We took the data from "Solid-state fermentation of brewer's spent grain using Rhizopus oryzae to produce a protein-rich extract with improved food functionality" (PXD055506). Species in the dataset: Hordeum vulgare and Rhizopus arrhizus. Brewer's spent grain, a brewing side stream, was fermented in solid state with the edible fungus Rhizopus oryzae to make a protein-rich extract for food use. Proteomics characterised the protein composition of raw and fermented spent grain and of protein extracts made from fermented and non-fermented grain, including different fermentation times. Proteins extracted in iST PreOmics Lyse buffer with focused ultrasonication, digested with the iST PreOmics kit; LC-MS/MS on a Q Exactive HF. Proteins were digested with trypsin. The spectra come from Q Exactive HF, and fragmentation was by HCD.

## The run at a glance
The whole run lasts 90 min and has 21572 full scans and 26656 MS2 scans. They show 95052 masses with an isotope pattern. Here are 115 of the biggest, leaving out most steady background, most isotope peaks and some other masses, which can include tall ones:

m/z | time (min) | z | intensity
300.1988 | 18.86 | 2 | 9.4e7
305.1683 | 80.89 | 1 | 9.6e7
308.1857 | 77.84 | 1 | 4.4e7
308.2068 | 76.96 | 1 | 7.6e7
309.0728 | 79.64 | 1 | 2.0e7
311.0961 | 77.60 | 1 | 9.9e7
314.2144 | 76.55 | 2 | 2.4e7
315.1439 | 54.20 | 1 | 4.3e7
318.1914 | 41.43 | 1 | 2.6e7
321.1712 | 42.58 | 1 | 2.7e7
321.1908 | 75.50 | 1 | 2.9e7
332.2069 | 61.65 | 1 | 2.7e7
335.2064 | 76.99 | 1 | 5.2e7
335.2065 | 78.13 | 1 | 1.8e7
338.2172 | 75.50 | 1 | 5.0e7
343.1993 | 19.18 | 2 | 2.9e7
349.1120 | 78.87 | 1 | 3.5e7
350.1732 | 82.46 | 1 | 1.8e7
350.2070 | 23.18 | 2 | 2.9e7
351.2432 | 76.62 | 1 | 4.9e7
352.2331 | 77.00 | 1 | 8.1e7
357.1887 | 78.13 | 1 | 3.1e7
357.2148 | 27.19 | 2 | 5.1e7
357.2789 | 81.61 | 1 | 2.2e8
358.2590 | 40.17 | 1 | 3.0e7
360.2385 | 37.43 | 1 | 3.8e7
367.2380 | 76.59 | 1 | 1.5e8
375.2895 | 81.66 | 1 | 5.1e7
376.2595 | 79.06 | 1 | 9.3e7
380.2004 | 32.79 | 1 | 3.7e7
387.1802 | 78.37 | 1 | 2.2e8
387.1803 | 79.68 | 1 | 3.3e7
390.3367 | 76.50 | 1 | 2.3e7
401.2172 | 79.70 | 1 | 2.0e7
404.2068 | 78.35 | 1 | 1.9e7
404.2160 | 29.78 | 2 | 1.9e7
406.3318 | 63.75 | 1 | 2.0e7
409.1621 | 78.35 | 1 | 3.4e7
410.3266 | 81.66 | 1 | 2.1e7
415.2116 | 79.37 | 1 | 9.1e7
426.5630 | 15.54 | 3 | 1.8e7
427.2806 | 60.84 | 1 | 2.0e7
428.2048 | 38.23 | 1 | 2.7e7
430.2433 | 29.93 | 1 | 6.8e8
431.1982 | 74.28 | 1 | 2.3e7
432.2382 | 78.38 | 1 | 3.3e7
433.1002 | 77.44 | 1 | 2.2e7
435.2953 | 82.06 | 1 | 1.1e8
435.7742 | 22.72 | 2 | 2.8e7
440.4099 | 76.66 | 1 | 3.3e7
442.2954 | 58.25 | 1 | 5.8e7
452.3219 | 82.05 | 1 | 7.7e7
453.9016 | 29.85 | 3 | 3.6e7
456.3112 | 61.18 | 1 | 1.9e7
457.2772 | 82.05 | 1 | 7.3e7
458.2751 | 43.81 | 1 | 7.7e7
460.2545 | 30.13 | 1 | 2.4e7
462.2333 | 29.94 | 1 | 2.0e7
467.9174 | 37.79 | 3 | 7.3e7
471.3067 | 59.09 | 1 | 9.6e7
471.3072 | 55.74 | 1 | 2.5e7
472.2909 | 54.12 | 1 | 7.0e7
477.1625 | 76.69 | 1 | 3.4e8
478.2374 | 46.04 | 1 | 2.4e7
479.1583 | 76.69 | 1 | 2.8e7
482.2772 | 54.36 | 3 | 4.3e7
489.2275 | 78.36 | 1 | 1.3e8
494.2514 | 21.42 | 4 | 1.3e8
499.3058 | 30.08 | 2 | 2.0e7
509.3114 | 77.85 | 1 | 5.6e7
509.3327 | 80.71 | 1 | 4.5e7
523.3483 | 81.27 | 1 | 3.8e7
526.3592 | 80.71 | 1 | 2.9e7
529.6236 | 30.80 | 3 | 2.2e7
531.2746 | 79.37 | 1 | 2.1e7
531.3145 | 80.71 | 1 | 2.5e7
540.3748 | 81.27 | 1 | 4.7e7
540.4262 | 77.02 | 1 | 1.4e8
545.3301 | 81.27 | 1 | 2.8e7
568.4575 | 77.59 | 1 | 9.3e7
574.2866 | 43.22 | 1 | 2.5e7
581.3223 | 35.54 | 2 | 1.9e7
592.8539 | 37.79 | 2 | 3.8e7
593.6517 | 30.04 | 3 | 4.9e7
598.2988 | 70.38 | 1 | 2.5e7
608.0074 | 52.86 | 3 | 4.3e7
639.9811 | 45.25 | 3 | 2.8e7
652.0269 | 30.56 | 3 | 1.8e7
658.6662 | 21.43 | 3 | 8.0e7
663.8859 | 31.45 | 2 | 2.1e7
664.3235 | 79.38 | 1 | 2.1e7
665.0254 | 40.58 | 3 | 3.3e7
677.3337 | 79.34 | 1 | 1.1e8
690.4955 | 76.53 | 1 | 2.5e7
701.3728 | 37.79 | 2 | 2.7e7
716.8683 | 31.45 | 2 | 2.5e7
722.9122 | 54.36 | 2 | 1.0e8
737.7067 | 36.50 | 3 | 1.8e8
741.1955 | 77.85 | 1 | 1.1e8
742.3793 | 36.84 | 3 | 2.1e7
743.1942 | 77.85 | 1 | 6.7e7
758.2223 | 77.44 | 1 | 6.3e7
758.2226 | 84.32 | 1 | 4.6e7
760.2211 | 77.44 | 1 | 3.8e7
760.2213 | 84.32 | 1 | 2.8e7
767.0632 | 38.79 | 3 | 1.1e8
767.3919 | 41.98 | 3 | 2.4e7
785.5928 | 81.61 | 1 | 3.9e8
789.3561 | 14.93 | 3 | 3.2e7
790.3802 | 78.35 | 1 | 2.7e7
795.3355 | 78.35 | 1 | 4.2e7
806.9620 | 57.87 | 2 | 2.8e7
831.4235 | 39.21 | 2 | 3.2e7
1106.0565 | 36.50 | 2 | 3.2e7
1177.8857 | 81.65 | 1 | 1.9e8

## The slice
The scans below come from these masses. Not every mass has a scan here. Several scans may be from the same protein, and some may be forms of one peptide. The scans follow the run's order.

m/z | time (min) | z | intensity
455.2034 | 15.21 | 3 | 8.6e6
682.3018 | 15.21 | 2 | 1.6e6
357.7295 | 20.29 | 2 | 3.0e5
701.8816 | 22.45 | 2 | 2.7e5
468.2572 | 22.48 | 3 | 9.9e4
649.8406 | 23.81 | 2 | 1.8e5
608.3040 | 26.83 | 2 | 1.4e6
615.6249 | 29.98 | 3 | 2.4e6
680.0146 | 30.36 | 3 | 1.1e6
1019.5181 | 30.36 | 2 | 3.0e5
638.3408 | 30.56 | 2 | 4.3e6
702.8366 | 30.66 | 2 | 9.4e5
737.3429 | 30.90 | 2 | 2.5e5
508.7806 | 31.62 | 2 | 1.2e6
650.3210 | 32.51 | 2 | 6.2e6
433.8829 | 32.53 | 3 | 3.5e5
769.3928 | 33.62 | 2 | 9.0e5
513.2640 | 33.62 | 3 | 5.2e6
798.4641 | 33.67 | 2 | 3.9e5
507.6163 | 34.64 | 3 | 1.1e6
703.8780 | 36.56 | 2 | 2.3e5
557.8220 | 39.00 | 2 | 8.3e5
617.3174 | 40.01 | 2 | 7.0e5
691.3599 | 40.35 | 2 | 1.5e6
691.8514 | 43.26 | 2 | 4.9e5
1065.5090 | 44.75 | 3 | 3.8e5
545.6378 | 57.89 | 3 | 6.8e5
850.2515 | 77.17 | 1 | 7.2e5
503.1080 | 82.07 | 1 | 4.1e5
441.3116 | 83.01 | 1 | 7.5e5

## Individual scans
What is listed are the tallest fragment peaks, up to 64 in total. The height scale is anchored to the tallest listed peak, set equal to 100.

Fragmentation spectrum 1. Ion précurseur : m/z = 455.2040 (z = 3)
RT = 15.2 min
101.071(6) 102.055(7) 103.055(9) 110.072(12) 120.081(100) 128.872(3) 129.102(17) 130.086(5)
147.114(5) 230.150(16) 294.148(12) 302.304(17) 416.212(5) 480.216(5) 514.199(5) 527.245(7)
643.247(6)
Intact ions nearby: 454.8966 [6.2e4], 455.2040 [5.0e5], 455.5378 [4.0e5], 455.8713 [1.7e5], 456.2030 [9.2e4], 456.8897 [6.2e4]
Sequence: FNDHEIQADM(+15.99)K - 0.99
From: Hsp71-like protein (G6F51_000362, A0A9P7CH71)
Fragment assignments: 101.071: imm Q, 102.055: imm E, 110.072: imm H, 120.081: imm F, 129.102: y(1)-18, 130.086: y(1)-17, 147.114: y(1), 230.150: y(2)-64, 294.148: y(2), 416.212: y(4)-64, 480.216: y(4), 514.199: b(4), 643.247: b(5)

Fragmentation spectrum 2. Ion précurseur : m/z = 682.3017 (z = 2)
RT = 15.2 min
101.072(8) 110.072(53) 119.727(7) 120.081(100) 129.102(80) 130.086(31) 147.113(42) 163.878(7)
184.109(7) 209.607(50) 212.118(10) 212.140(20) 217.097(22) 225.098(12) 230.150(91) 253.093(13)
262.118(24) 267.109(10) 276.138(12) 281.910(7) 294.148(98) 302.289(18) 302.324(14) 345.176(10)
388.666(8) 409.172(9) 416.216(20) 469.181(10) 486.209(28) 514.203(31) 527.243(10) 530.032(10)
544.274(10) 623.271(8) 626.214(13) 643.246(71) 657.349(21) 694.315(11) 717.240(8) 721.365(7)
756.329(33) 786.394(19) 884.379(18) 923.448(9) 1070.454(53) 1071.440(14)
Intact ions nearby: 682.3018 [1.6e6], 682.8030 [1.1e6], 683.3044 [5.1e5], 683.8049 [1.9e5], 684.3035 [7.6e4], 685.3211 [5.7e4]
The same neutral mass as scan 1, in a different charge state and at about the same time. The peaks in common include that scan's b(4), b(5), y(1) and y(2).
Sequence: FNDHEIQADM(+15.99)K - 0.99
From: Hsp71-like protein (G6F51_000362, A0A9P7CH71)
Fragment assignments: 101.072: imm Q, 110.072: imm H, 120.081: imm F, 129.102: y(1)-18, 130.086: y(1)-17, 147.113: y(1), 225.098: internal-DH-28, 230.150: y(2)-64, 253.093: internal-DH, 262.118: b(2), 267.109: internal-HE, 276.138: y(2)-18, 294.148: y(2), 345.176: y(3)-64, 409.172: y(3), 416.216: y(4)-64, 486.209: a(4), 514.203: b(4), 544.274: y(5)-64, 626.214: b(5)-17, 643.246: b(5), 756.329: b(6), 786.394: y(7)-64, 884.379: b(7), 1070.454: b(9)

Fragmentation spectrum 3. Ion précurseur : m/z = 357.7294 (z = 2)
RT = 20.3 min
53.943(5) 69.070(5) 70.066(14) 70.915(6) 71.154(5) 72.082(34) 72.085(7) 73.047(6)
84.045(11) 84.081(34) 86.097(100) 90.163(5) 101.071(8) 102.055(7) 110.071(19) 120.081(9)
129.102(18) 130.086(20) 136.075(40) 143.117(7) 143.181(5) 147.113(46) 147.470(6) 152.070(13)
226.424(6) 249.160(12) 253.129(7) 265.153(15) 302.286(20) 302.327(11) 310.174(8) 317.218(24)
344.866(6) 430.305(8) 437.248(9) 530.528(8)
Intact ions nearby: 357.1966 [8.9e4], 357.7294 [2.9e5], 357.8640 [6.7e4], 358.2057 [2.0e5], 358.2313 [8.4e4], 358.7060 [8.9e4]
Sequence: none found

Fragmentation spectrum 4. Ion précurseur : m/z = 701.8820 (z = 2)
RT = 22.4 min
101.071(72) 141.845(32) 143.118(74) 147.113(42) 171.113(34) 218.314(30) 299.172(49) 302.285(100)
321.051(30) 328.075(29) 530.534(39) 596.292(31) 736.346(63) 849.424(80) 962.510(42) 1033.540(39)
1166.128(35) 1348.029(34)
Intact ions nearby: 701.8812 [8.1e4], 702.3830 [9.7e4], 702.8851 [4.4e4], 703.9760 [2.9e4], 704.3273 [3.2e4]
Sequence: AVQAAILTGNTSEK - 0.99
From: Hsp71-like protein (G6F51_000362, A0A9P7CH71)
Fragment assignments: 101.071: imm Q, 143.118: a(2), 147.113: y(1), 171.113: b(2), 299.172: b(3), 736.346: y(7), 849.424: y(8), 962.510: y(9), 1033.540: y(10)

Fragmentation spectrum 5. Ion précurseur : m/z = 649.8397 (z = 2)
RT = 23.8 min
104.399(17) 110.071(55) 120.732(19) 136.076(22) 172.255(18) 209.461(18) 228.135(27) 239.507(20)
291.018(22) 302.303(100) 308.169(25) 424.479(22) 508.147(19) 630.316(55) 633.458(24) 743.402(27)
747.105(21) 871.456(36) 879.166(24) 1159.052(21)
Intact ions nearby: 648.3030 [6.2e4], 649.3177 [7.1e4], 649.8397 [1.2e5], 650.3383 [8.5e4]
Sequence: LNAEQIGPDVSR - 0.90
From: Choline/carnitine acyltransferase domain-containing protein (G6F51_011320, A0A9P6XZV0)
Fragment assignments: 228.135: b(2), 630.316: y(6), 743.402: y(7), 871.456: y(8)

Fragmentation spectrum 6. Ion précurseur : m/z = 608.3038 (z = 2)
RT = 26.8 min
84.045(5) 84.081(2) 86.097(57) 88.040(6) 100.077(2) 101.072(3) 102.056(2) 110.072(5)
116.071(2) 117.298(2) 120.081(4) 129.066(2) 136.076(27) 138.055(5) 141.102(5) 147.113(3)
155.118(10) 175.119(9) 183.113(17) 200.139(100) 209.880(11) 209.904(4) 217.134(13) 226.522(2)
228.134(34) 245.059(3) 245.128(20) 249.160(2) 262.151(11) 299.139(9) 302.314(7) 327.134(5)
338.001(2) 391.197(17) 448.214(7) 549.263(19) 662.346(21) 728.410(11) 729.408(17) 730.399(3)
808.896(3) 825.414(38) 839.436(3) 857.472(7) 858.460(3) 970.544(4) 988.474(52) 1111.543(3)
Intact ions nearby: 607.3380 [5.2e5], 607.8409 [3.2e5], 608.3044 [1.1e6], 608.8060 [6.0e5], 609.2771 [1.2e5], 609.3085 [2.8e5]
Sequence: NIYYITGESR - 0.99
From: Histidine kinase/HSP90-like ATPase domain-containing protein (G6F51_001622, A0A9P6YLT6)
Fragment assignments: 84.045: imm E-18, 86.097: imm L/I, 102.056: imm E, 136.076: imm Y, 175.119: y(1), 200.139: a(2), 228.134: b(2), 262.151: y(2), 299.139: internal-YY-28, 327.134: internal-YY, 391.197: b(3), 448.214: y(4), 549.263: y(5), 662.346: y(6), 825.414: b(7), 988.474: y(8)

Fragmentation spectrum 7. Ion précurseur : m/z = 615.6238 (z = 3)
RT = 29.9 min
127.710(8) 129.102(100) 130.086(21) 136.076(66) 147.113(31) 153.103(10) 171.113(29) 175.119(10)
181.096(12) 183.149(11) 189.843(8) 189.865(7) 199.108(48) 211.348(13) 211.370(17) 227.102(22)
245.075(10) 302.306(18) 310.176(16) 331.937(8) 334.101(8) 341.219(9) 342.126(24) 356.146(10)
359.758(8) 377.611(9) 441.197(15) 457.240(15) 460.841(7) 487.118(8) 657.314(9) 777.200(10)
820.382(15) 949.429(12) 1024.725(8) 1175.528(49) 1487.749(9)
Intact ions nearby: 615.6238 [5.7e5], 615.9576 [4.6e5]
Sequence: TPEDVKPEEYAEFYK - 0.99
From: Histidine kinase/HSP90-like ATPase domain-containing protein (G6F51_001622, A0A9P6YLT6)
Fragment assignments: 129.102: y(1)-18, 130.086: y(1)-17, 136.076: imm Y, 147.113: y(1), 171.113: a(2), 181.096: b(2)-18, 199.108: b(2), 227.102: internal-PE, 245.075: internal-ED, 310.176: y(2), 342.126: internal-PED, 356.146: internal-PEE, 441.197: internal-PEDV, 457.240: y(3), 657.314: y(5), 820.382: y(6), 949.429: y(7), 1175.528: y(9)

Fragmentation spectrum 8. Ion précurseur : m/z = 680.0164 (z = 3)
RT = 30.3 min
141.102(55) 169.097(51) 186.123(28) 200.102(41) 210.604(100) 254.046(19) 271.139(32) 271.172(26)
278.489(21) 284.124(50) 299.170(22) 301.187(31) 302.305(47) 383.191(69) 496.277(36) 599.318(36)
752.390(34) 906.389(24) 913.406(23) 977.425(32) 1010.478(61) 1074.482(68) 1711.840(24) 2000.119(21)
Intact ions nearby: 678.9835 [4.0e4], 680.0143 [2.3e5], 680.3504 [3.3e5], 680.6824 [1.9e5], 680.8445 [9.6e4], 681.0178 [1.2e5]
Sequence: AGAVAPADVIVPAGNTGM(+15.99)EPGK - 0.90
From: Large ribosomal subunit protein uL10 (G6F51_013664, A0A9P6XRQ9)
Fragment assignments: 186.123: y(2)-18, 200.102: b(3), 284.124: internal-PAD, 299.170: b(4), 301.187: y(3), 383.191: internal-PADV, 496.277: internal-PADVI, 752.390: b(9), 906.389: y(9), 977.425: y(10), 1010.478: y(11)-64, 1074.482: y(11)

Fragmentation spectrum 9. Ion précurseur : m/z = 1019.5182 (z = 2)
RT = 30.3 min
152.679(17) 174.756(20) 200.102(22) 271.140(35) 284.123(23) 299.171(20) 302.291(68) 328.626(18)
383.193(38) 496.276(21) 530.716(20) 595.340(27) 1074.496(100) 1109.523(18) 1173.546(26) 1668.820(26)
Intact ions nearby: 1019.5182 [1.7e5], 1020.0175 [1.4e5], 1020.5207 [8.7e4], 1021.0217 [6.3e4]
The same neutral mass as scan 8, at another charge and at about the same time. The peaks in common include that scan's b(3), b(4) and y(11).
Sequence: AGAVAPADVIVPAGNTGM(+15.99)EPGK - 0.60 or anything else - 0.40
From: Large ribosomal subunit protein uL10 (G6F51_013664, A0A9P6XRQ9), if the peptide is right
Fragment assignments: 200.102: b(3), 284.123: internal-PAD, 299.171: b(4), 383.193: internal-PADV, 496.276: internal-PADVI, 595.340: internal-PADVIV, 1074.496: y(11), 1173.546: y(12), 1668.820: y(17)

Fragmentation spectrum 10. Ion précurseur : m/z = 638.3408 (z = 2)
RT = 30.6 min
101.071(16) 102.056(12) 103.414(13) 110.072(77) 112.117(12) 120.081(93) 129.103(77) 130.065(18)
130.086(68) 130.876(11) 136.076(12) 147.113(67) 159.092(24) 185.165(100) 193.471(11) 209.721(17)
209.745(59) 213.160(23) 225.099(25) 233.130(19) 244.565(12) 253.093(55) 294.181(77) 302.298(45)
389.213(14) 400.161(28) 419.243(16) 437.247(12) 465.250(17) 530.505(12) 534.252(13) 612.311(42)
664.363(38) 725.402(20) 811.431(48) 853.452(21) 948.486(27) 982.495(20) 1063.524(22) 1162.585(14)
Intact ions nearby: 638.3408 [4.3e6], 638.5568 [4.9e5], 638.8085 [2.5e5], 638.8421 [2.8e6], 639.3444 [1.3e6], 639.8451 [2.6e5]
Sequence: LVDHFIQEFK - 0.99
From: Hsp71-like protein (G6F51_000362, A0A9P7CH71)
Fragment assignments: 101.071: imm Q, 102.056: imm E, 110.072: imm H, 120.081: imm F, 129.103: y(1)-18, 130.086: y(1)-17, 147.113: y(1), 185.165: a(2), 213.160: b(2), 225.099: internal-DH-28, 253.093: internal-DH, 294.181: y(2), 400.161: internal-DHF, 437.247: a(4), 465.250: b(4), 534.252: y(4)-17, 612.311: b(5), 664.363: y(5), 725.402: b(6), 811.431: y(6), 853.452: b(7), 948.486: y(7), 982.495: b(8), 1063.524: y(8), 1162.585: y(9)

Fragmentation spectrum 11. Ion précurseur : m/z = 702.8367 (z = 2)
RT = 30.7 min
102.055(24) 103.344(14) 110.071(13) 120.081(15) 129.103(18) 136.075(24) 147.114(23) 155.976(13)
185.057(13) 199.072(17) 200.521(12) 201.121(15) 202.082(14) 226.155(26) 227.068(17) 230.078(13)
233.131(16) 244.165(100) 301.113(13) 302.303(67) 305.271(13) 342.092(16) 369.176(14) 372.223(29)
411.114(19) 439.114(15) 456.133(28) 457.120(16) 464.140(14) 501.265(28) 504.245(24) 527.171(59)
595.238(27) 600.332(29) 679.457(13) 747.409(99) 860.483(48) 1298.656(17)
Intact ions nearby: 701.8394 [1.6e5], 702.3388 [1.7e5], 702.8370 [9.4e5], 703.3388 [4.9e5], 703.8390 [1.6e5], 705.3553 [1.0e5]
Sequence: EDDNAIFVEGAPK - 0.99
From: Nudix hydrolase 3 (G6F64_006500, A0A9P6X8K2)
Fragment assignments: 102.055: a(1), 120.081: imm F, 129.103: y(1)-18, 147.114: y(1), 202.082: internal-DN-28, 226.155: y(2)-18, 227.068: b(2)-18, 230.078: internal-DN, 244.165: y(2), 301.113: internal-DNA, 342.092: b(3)-18, 372.223: y(4), 456.133: b(4)-18, 457.120: b(4)-17, 501.265: y(5), 527.171: b(5)-18, 600.332: y(6), 747.409: y(7), 860.483: y(8)

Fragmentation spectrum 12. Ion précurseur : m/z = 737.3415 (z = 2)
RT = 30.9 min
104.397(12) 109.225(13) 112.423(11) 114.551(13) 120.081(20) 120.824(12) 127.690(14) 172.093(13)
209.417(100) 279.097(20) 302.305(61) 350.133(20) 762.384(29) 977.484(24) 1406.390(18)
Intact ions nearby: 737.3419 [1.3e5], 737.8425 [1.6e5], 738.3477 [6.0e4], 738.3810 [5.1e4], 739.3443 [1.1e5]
Sequence: YDAFGSAPAGQFSR - 0.90
From: Uncharacterized protein (G6F51_007305, A0A9P7CA07)
Fragment assignments: 120.081: imm F, 279.097: b(2), 350.133: b(3), 762.384: y(7), 977.484: y(10)

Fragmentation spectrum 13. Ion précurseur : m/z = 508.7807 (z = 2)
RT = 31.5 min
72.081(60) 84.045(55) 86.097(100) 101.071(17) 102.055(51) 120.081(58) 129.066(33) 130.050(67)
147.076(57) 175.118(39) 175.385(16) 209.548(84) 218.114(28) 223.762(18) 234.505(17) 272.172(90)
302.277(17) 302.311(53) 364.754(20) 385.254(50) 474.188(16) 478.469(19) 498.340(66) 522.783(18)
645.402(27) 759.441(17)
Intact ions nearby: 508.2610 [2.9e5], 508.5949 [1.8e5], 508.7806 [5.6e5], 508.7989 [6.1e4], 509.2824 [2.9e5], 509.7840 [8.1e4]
Sequence: AGENFLIPR - 0.99
From: Germin-like protein (LOC123451024, A0A8I7B6Q0, Hordeum vulgare)
Fragment assignments: 84.045: imm E-18, 86.097: imm L/I, 101.071: a(2), 102.055: imm E, 120.081: imm F, 129.066: b(2), 175.118: y(1), 272.172: y(2), 385.254: y(3), 498.340: y(4), 645.402: y(5), 759.441: y(6)

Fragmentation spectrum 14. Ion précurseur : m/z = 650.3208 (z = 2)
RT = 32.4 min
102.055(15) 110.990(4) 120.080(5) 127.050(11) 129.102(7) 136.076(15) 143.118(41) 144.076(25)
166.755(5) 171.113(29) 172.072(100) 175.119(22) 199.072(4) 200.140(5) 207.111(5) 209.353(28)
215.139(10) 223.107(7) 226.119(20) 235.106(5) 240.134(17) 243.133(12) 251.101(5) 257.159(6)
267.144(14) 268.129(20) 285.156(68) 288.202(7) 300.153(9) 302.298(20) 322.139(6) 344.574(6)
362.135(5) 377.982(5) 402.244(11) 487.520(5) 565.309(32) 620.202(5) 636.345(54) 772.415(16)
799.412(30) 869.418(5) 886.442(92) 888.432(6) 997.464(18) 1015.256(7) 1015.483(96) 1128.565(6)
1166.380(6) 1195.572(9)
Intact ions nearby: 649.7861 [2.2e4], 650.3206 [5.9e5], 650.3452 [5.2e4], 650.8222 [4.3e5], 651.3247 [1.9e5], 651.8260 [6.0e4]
Sequence: NGLESYAYNLR - 0.99
From: Hsp71-like protein (G6F51_000362, A0A9P7CH71)
Fragment assignments: 102.055: imm E, 136.076: imm Y, 143.118: internal-GL-28, 144.076: a(2), 171.113: internal-GL, 172.072: b(2), 175.119: y(1), 207.111: internal-YA-28, 215.139: internal-LE-28, 223.107: internal-SY-28, 235.106: internal-YA, 243.133: internal-LE, 251.101: internal-SY, 257.159: a(3), 267.144: b(3)-18, 268.129: b(3)-17, 285.156: b(3), 288.202: y(2), 300.153: internal-GLE, 322.139: internal-SYA, 402.244: y(3), 565.309: y(4), 636.345: y(5), 799.412: y(6), 869.418: y(7)-17, 886.442: y(7), 997.464: y(8)-18, 1015.483: y(8), 1128.565: y(9)

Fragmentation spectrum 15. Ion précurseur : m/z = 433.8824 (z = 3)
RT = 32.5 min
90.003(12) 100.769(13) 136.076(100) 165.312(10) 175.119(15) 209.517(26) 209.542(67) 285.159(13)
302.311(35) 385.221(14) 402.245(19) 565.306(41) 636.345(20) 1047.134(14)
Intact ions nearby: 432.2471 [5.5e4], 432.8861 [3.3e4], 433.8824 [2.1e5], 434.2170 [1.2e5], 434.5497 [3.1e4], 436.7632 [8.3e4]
The same neutral mass as scan 14, at another charge and at about the same time. Recurring here: that scan's b(3), y(1), y(3), y(4) and y(5).
Sequence: NGLESYAYNLR - 0.99
From: Hsp71-like protein (G6F51_000362, A0A9P7CH71)
Fragment assignments: 136.076: imm Y, 175.119: y(1), 285.159: b(3), 385.221: y(3)-17, 402.245: y(3), 565.306: y(4), 636.345: y(5)

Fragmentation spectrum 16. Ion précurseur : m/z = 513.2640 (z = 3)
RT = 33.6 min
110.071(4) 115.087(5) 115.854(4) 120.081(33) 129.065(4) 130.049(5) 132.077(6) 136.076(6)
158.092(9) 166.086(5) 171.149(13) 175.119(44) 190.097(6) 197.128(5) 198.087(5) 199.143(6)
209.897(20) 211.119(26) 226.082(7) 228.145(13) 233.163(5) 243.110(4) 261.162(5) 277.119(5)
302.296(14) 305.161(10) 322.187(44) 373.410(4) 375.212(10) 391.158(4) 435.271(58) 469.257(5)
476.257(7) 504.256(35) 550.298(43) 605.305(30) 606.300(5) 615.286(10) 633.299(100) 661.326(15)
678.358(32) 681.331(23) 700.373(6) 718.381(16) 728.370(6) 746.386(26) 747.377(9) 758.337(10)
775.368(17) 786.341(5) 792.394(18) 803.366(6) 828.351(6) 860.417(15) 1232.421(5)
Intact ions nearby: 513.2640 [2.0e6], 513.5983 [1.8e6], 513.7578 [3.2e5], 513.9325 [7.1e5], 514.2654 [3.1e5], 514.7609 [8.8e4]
Sequence: ARFEELNQDLFR - 0.99
From: Hsp71-like protein (G6F51_000362, A0A9P7CH71)
Fragment assignments: 120.081: imm F, 158.092: y(1)-17, 175.119: y(1), 211.119: b(2)-17, 228.145: b(2), 233.163: internal-LF-28, 243.110: internal-NQ, 261.162: internal-LF, 277.119: internal-FE, 305.161: y(2)-17, 322.187: y(2), 375.212: b(3), 435.271: y(3), 504.256: b(4), 550.298: y(4), 605.305: a(5), 615.286: b(5)-18, 633.299: b(5), 661.326: y(5)-17, 678.358: y(5), 728.370: b(6)-18, 746.386: b(6), 775.368: y(6)-17, 792.394: y(6), 860.417: b(7)

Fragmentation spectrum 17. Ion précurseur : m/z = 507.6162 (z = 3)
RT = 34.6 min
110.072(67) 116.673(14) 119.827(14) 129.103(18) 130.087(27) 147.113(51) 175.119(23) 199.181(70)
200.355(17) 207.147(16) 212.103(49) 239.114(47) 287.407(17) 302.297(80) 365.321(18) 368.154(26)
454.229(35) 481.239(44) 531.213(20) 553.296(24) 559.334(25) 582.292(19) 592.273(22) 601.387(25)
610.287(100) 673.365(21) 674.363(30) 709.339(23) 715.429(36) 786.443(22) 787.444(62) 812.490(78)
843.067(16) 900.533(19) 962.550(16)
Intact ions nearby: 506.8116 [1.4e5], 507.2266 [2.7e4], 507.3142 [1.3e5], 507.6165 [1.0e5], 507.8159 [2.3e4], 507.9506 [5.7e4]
Sequence: HTELEVPNLEVIK - 0.99
From: Plectin/eS10 N-terminal domain-containing protein (G6F51_001608, A0A9P7CAX5)
Fragment assignments: 110.072: imm H, 129.103: y(1)-18, 130.087: y(1)-17, 147.113: y(1), 212.103: internal-PN, 239.114: b(2), 368.154: b(3), 454.229: internal-PNLE, 481.239: b(4), 553.296: internal-PNLEV, 592.273: b(5)-18, 601.387: y(5), 610.287: b(5), 709.339: b(6), 715.429: y(6), 812.490: y(7)

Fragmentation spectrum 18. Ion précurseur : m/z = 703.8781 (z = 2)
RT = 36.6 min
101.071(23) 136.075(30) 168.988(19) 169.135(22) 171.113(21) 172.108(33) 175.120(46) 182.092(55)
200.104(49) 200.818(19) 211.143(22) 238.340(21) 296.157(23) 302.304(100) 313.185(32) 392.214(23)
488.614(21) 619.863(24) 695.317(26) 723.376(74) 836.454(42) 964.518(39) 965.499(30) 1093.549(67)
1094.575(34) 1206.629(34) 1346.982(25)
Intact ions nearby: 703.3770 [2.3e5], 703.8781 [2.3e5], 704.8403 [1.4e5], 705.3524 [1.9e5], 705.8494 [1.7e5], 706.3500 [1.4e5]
Sequence: QAIEQLANSLYR as its M+1 isotope - 0.99
From: HMG box domain-containing protein (G6F64_007785, A0A9P7BQX2)
Fragment assignments: 101.071: a(1), 136.075: imm Y, 172.108: a(2), 175.120: y(1), 182.092: b(2)-18, 200.104: b(2), 296.157: b(3)-17, 313.185: b(3), 723.376: y(6), 836.454: y(7), 964.518: y(8), 1093.549: y(9), 1206.629: y(10)

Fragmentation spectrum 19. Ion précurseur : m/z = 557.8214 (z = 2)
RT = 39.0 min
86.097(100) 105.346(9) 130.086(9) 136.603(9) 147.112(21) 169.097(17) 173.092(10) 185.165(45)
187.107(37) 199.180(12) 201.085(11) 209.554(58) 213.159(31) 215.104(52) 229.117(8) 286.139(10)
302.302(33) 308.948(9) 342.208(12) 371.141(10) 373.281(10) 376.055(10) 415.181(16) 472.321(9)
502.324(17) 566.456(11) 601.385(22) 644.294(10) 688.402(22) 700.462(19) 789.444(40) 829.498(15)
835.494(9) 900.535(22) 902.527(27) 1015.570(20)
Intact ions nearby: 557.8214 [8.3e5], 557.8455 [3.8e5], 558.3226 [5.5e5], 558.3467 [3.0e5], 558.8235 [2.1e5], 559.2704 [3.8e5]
Sequence: VDAEVVELLK - 0.99
From: Germin-like protein (LOC123451024, A0A8I7B6Q0, Hordeum vulgare)
Fragment assignments: 86.097: imm L/I, 130.086: y(1)-17, 147.112: y(1), 173.092: internal-AE-28, 187.107: a(2), 201.085: internal-AE, 215.104: b(2), 229.117: internal-EV, 286.139: b(3), 373.281: y(3), 415.181: b(4), 502.324: y(4), 601.385: y(5), 700.462: y(6), 829.498: y(7), 900.535: y(8), 1015.570: y(9)

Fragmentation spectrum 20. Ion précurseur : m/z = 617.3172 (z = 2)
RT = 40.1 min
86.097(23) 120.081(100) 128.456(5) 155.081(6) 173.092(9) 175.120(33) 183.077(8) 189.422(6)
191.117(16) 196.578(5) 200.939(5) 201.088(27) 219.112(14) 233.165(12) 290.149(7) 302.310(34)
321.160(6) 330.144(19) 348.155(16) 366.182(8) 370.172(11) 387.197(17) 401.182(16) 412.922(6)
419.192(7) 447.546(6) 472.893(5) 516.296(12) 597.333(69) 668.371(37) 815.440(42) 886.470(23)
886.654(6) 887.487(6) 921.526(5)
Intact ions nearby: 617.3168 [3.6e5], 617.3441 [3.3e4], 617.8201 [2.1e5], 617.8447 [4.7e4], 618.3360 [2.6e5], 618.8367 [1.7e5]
Sequence: EAFAFAPIPDR - 0.99
From: Uncharacterized protein (G6F51_007305, A0A9P7CA07)
Fragment assignments: 86.097: imm L/I, 120.081: imm F, 173.092: a(2), 175.120: y(1), 183.077: b(2)-18, 191.117: internal-AF-28, 201.088: b(2), 219.112: internal-AF, 290.149: y(2), 330.144: b(3)-18, 348.155: b(3), 366.182: internal-FAF, 370.172: y(3)-17, 387.197: y(3), 401.182: b(4)-18, 419.192: b(4), 597.333: y(5), 668.371: y(6), 815.440: y(7), 886.470: y(8)

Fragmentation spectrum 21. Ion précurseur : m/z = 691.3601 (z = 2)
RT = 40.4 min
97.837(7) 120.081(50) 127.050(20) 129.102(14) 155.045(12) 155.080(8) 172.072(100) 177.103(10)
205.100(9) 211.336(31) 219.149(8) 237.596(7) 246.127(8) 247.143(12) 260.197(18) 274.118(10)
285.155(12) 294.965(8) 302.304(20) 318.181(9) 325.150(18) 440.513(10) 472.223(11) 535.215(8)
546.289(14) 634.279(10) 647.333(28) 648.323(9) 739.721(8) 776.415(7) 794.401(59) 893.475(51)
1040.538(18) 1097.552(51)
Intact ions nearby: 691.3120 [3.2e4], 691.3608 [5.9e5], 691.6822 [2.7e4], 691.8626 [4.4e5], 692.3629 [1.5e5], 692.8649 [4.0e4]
Sequence: GNIGFVFTNGDLK - 0.99
From: Large ribosomal subunit protein uL10 (G6F51_013664, A0A9P6XRQ9)
Fragment assignments: 120.081: imm F, 129.102: y(1)-18, 155.045: b(2)-17, 172.072: b(2), 219.149: internal-FV-28, 247.143: internal-FV, 260.197: y(2), 285.155: b(3), 318.181: internal-IGF, 325.150: b(4)-17, 472.223: b(5)-17, 546.289: y(5), 647.333: y(6), 794.401: y(7), 893.475: y(8), 1040.538: y(9), 1097.552: y(10)

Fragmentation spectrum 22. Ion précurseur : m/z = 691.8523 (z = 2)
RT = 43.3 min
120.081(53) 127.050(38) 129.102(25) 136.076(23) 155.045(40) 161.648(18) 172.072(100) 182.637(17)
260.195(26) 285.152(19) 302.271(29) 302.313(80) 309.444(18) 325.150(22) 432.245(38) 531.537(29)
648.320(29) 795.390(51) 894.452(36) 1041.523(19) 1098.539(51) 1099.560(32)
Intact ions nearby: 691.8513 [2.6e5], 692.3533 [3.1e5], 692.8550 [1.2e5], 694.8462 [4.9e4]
Relative to scan 21, this peptide measures about 0.98 Da heavier. Shared peaks include that scan's b(2), b(3) and y(2). Shifted by that mass: scan 21's y(6) to 648.320, y(7) to 795.390, y(8) to 894.452, y(9) to 1041.523, y(10) to 1098.539.
Sequence: GNIGFVFTN(+0.98)GDLK - 0.98
From: Large ribosomal subunit protein uL10 (G6F51_013664, A0A9P6XRQ9)
Fragment assignments: 120.081: imm F, 129.102: y(1)-18, 155.045: b(2)-17, 172.072: b(2), 260.195: y(2), 285.152: b(3), 325.150: b(4)-17, 432.245: y(4), 648.320: y(6), 795.390: y(7), 894.452: y(8), 1041.523: y(9), 1098.539: y(10)

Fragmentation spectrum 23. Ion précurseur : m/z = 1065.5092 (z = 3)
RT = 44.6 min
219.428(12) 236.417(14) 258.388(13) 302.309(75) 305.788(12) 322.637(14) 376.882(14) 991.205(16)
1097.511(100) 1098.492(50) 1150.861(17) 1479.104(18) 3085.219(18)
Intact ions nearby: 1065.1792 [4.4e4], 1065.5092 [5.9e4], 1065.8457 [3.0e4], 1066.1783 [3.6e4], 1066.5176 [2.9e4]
Sequence: M(+15.99)RETSEAYLGGTVDSAVITVPAYFNDSQR as its M+1 isotope - 0.45 or M(+15.99)RETSEAYLGGTVDSAVITVPAYFN(+0.98)DSQR - 0.10 or anything else - 0.45
The 1 Da shift has two readings: isotope or deamidation.
From: Hsp71-like protein (G6F51_000362, A0A9P7CH71), if the peptide is right
Fragment assignments (top candidate): 1097.511: b(9)

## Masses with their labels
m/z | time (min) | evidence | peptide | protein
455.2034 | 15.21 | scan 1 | FNDHEIQADM(+15.99)K | Hsp71-like protein (A0A9P7CH71)
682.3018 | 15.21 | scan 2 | FNDHEIQADM(+15.99)K | Hsp71-like protein (A0A9P7CH71)
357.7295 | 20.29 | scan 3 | unassigned | -
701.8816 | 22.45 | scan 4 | AVQAAILTGNTSEK | Hsp71-like protein (A0A9P7CH71)
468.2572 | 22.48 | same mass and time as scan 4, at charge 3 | AVQAAILTGNTSEK | Hsp71-like protein (A0A9P7CH71)
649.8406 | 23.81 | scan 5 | LNAEQIGPDVSR | Choline/carnitine acyltransferase domain-containing protein (A0A9P6XZV0)
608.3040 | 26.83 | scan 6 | NIYYITGESR | Histidine kinase/HSP90-like ATPase domain-containing protein (A0A9P6YLT6)
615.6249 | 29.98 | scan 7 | TPEDVKPEEYAEFYK | Histidine kinase/HSP90-like ATPase domain-containing protein (A0A9P6YLT6)
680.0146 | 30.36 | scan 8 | AGAVAPADVIVPAGNTGM(+15.99)EPGK | Large ribosomal subunit protein uL10 (A0A9P6XRQ9)
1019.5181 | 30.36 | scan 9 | AGAVAPADVIVPAGNTGM(+15.99)EPGK (uncertain) | Large ribosomal subunit protein uL10 (A0A9P6XRQ9), if the peptide is right
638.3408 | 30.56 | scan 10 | LVDHFIQEFK | Hsp71-like protein (A0A9P7CH71)
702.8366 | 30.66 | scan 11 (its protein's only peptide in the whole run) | EDDNAIFVEGAPK | Nudix hydrolase 3 (A0A9P6X8K2) (rests on one peptide)
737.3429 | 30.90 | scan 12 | YDAFGSAPAGQFSR | Uncharacterized protein (A0A9P7CA07)
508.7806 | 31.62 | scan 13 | AGENFLIPR | Germin-like protein (A0A8I7B6Q0)
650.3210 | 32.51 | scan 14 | NGLESYAYNLR | Hsp71-like protein (A0A9P7CH71)
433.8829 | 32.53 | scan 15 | NGLESYAYNLR | Hsp71-like protein (A0A9P7CH71)
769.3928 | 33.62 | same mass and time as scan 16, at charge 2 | ARFEELNQDLFR | Hsp71-like protein (A0A9P7CH71)
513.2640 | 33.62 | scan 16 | ARFEELNQDLFR | Hsp71-like protein (A0A9P7CH71)
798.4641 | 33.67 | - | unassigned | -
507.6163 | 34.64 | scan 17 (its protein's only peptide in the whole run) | HTELEVPNLEVIK | Plectin/eS10 N-terminal domain-containing protein (A0A9P7CAX5) (rests on one peptide)
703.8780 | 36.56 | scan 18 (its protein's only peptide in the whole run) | QAIEQLANSLYR as its M+1 isotope | HMG box domain-containing protein (A0A9P7BQX2) (rests on one peptide)
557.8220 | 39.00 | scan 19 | VDAEVVELLK | Germin-like protein (A0A8I7B6Q0)
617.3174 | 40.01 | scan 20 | EAFAFAPIPDR | Uncharacterized protein (A0A9P7CA07)
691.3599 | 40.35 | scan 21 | GNIGFVFTNGDLK | Large ribosomal subunit protein uL10 (A0A9P6XRQ9)
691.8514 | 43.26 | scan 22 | GNIGFVFTN(+0.98)GDLK | Large ribosomal subunit protein uL10 (A0A9P6XRQ9)
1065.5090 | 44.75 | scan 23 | M(+15.99)RETSEAYLGGTVDSAVITVPAYFNDSQR as its M+1 isotope (only a guess) | Hsp71-like protein (A0A9P7CH71), if the peptide is right
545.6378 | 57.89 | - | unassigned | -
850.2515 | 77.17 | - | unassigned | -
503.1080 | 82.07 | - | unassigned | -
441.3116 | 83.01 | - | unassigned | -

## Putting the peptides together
- Scans 1, 2, 4, 10, 14, 15 and 16: 5 peptides of Hsp71-like protein (G6F51_000362, A0A9P7CH71). These scans cover residues 76-86, 235-244, 298-309, 372-385 and 538-548 of its 646 residues. Scan 23 may belong here too.
- Scans 6 and 7: 2 peptides of Histidine kinase/HSP90-like ATPase domain-containing protein (G6F51_001622, A0A9P6YLT6). These scans cover residues 269-283 and 459-468 of its 698 residues.
- Scans 8, 21 and 22: 2 peptides of Large ribosomal subunit protein uL10 (G6F51_013664, A0A9P6XRQ9). These scans cover residues 45-57 and 74-95 of its 210 residues. Scan 9 may belong here too.
- Scans 12 and 20: 2 peptides of Uncharacterized protein (G6F51_007305, A0A9P7CA07). These scans cover residues 9-19 and 1059-1072 of its 2192 residues.
- Scans 13 and 19: 2 peptides of Germin-like protein (LOC123451024, A0A8I7B6Q0, Hordeum vulgare). These scans cover residues 150-158 and 210-219 of its 230 residues.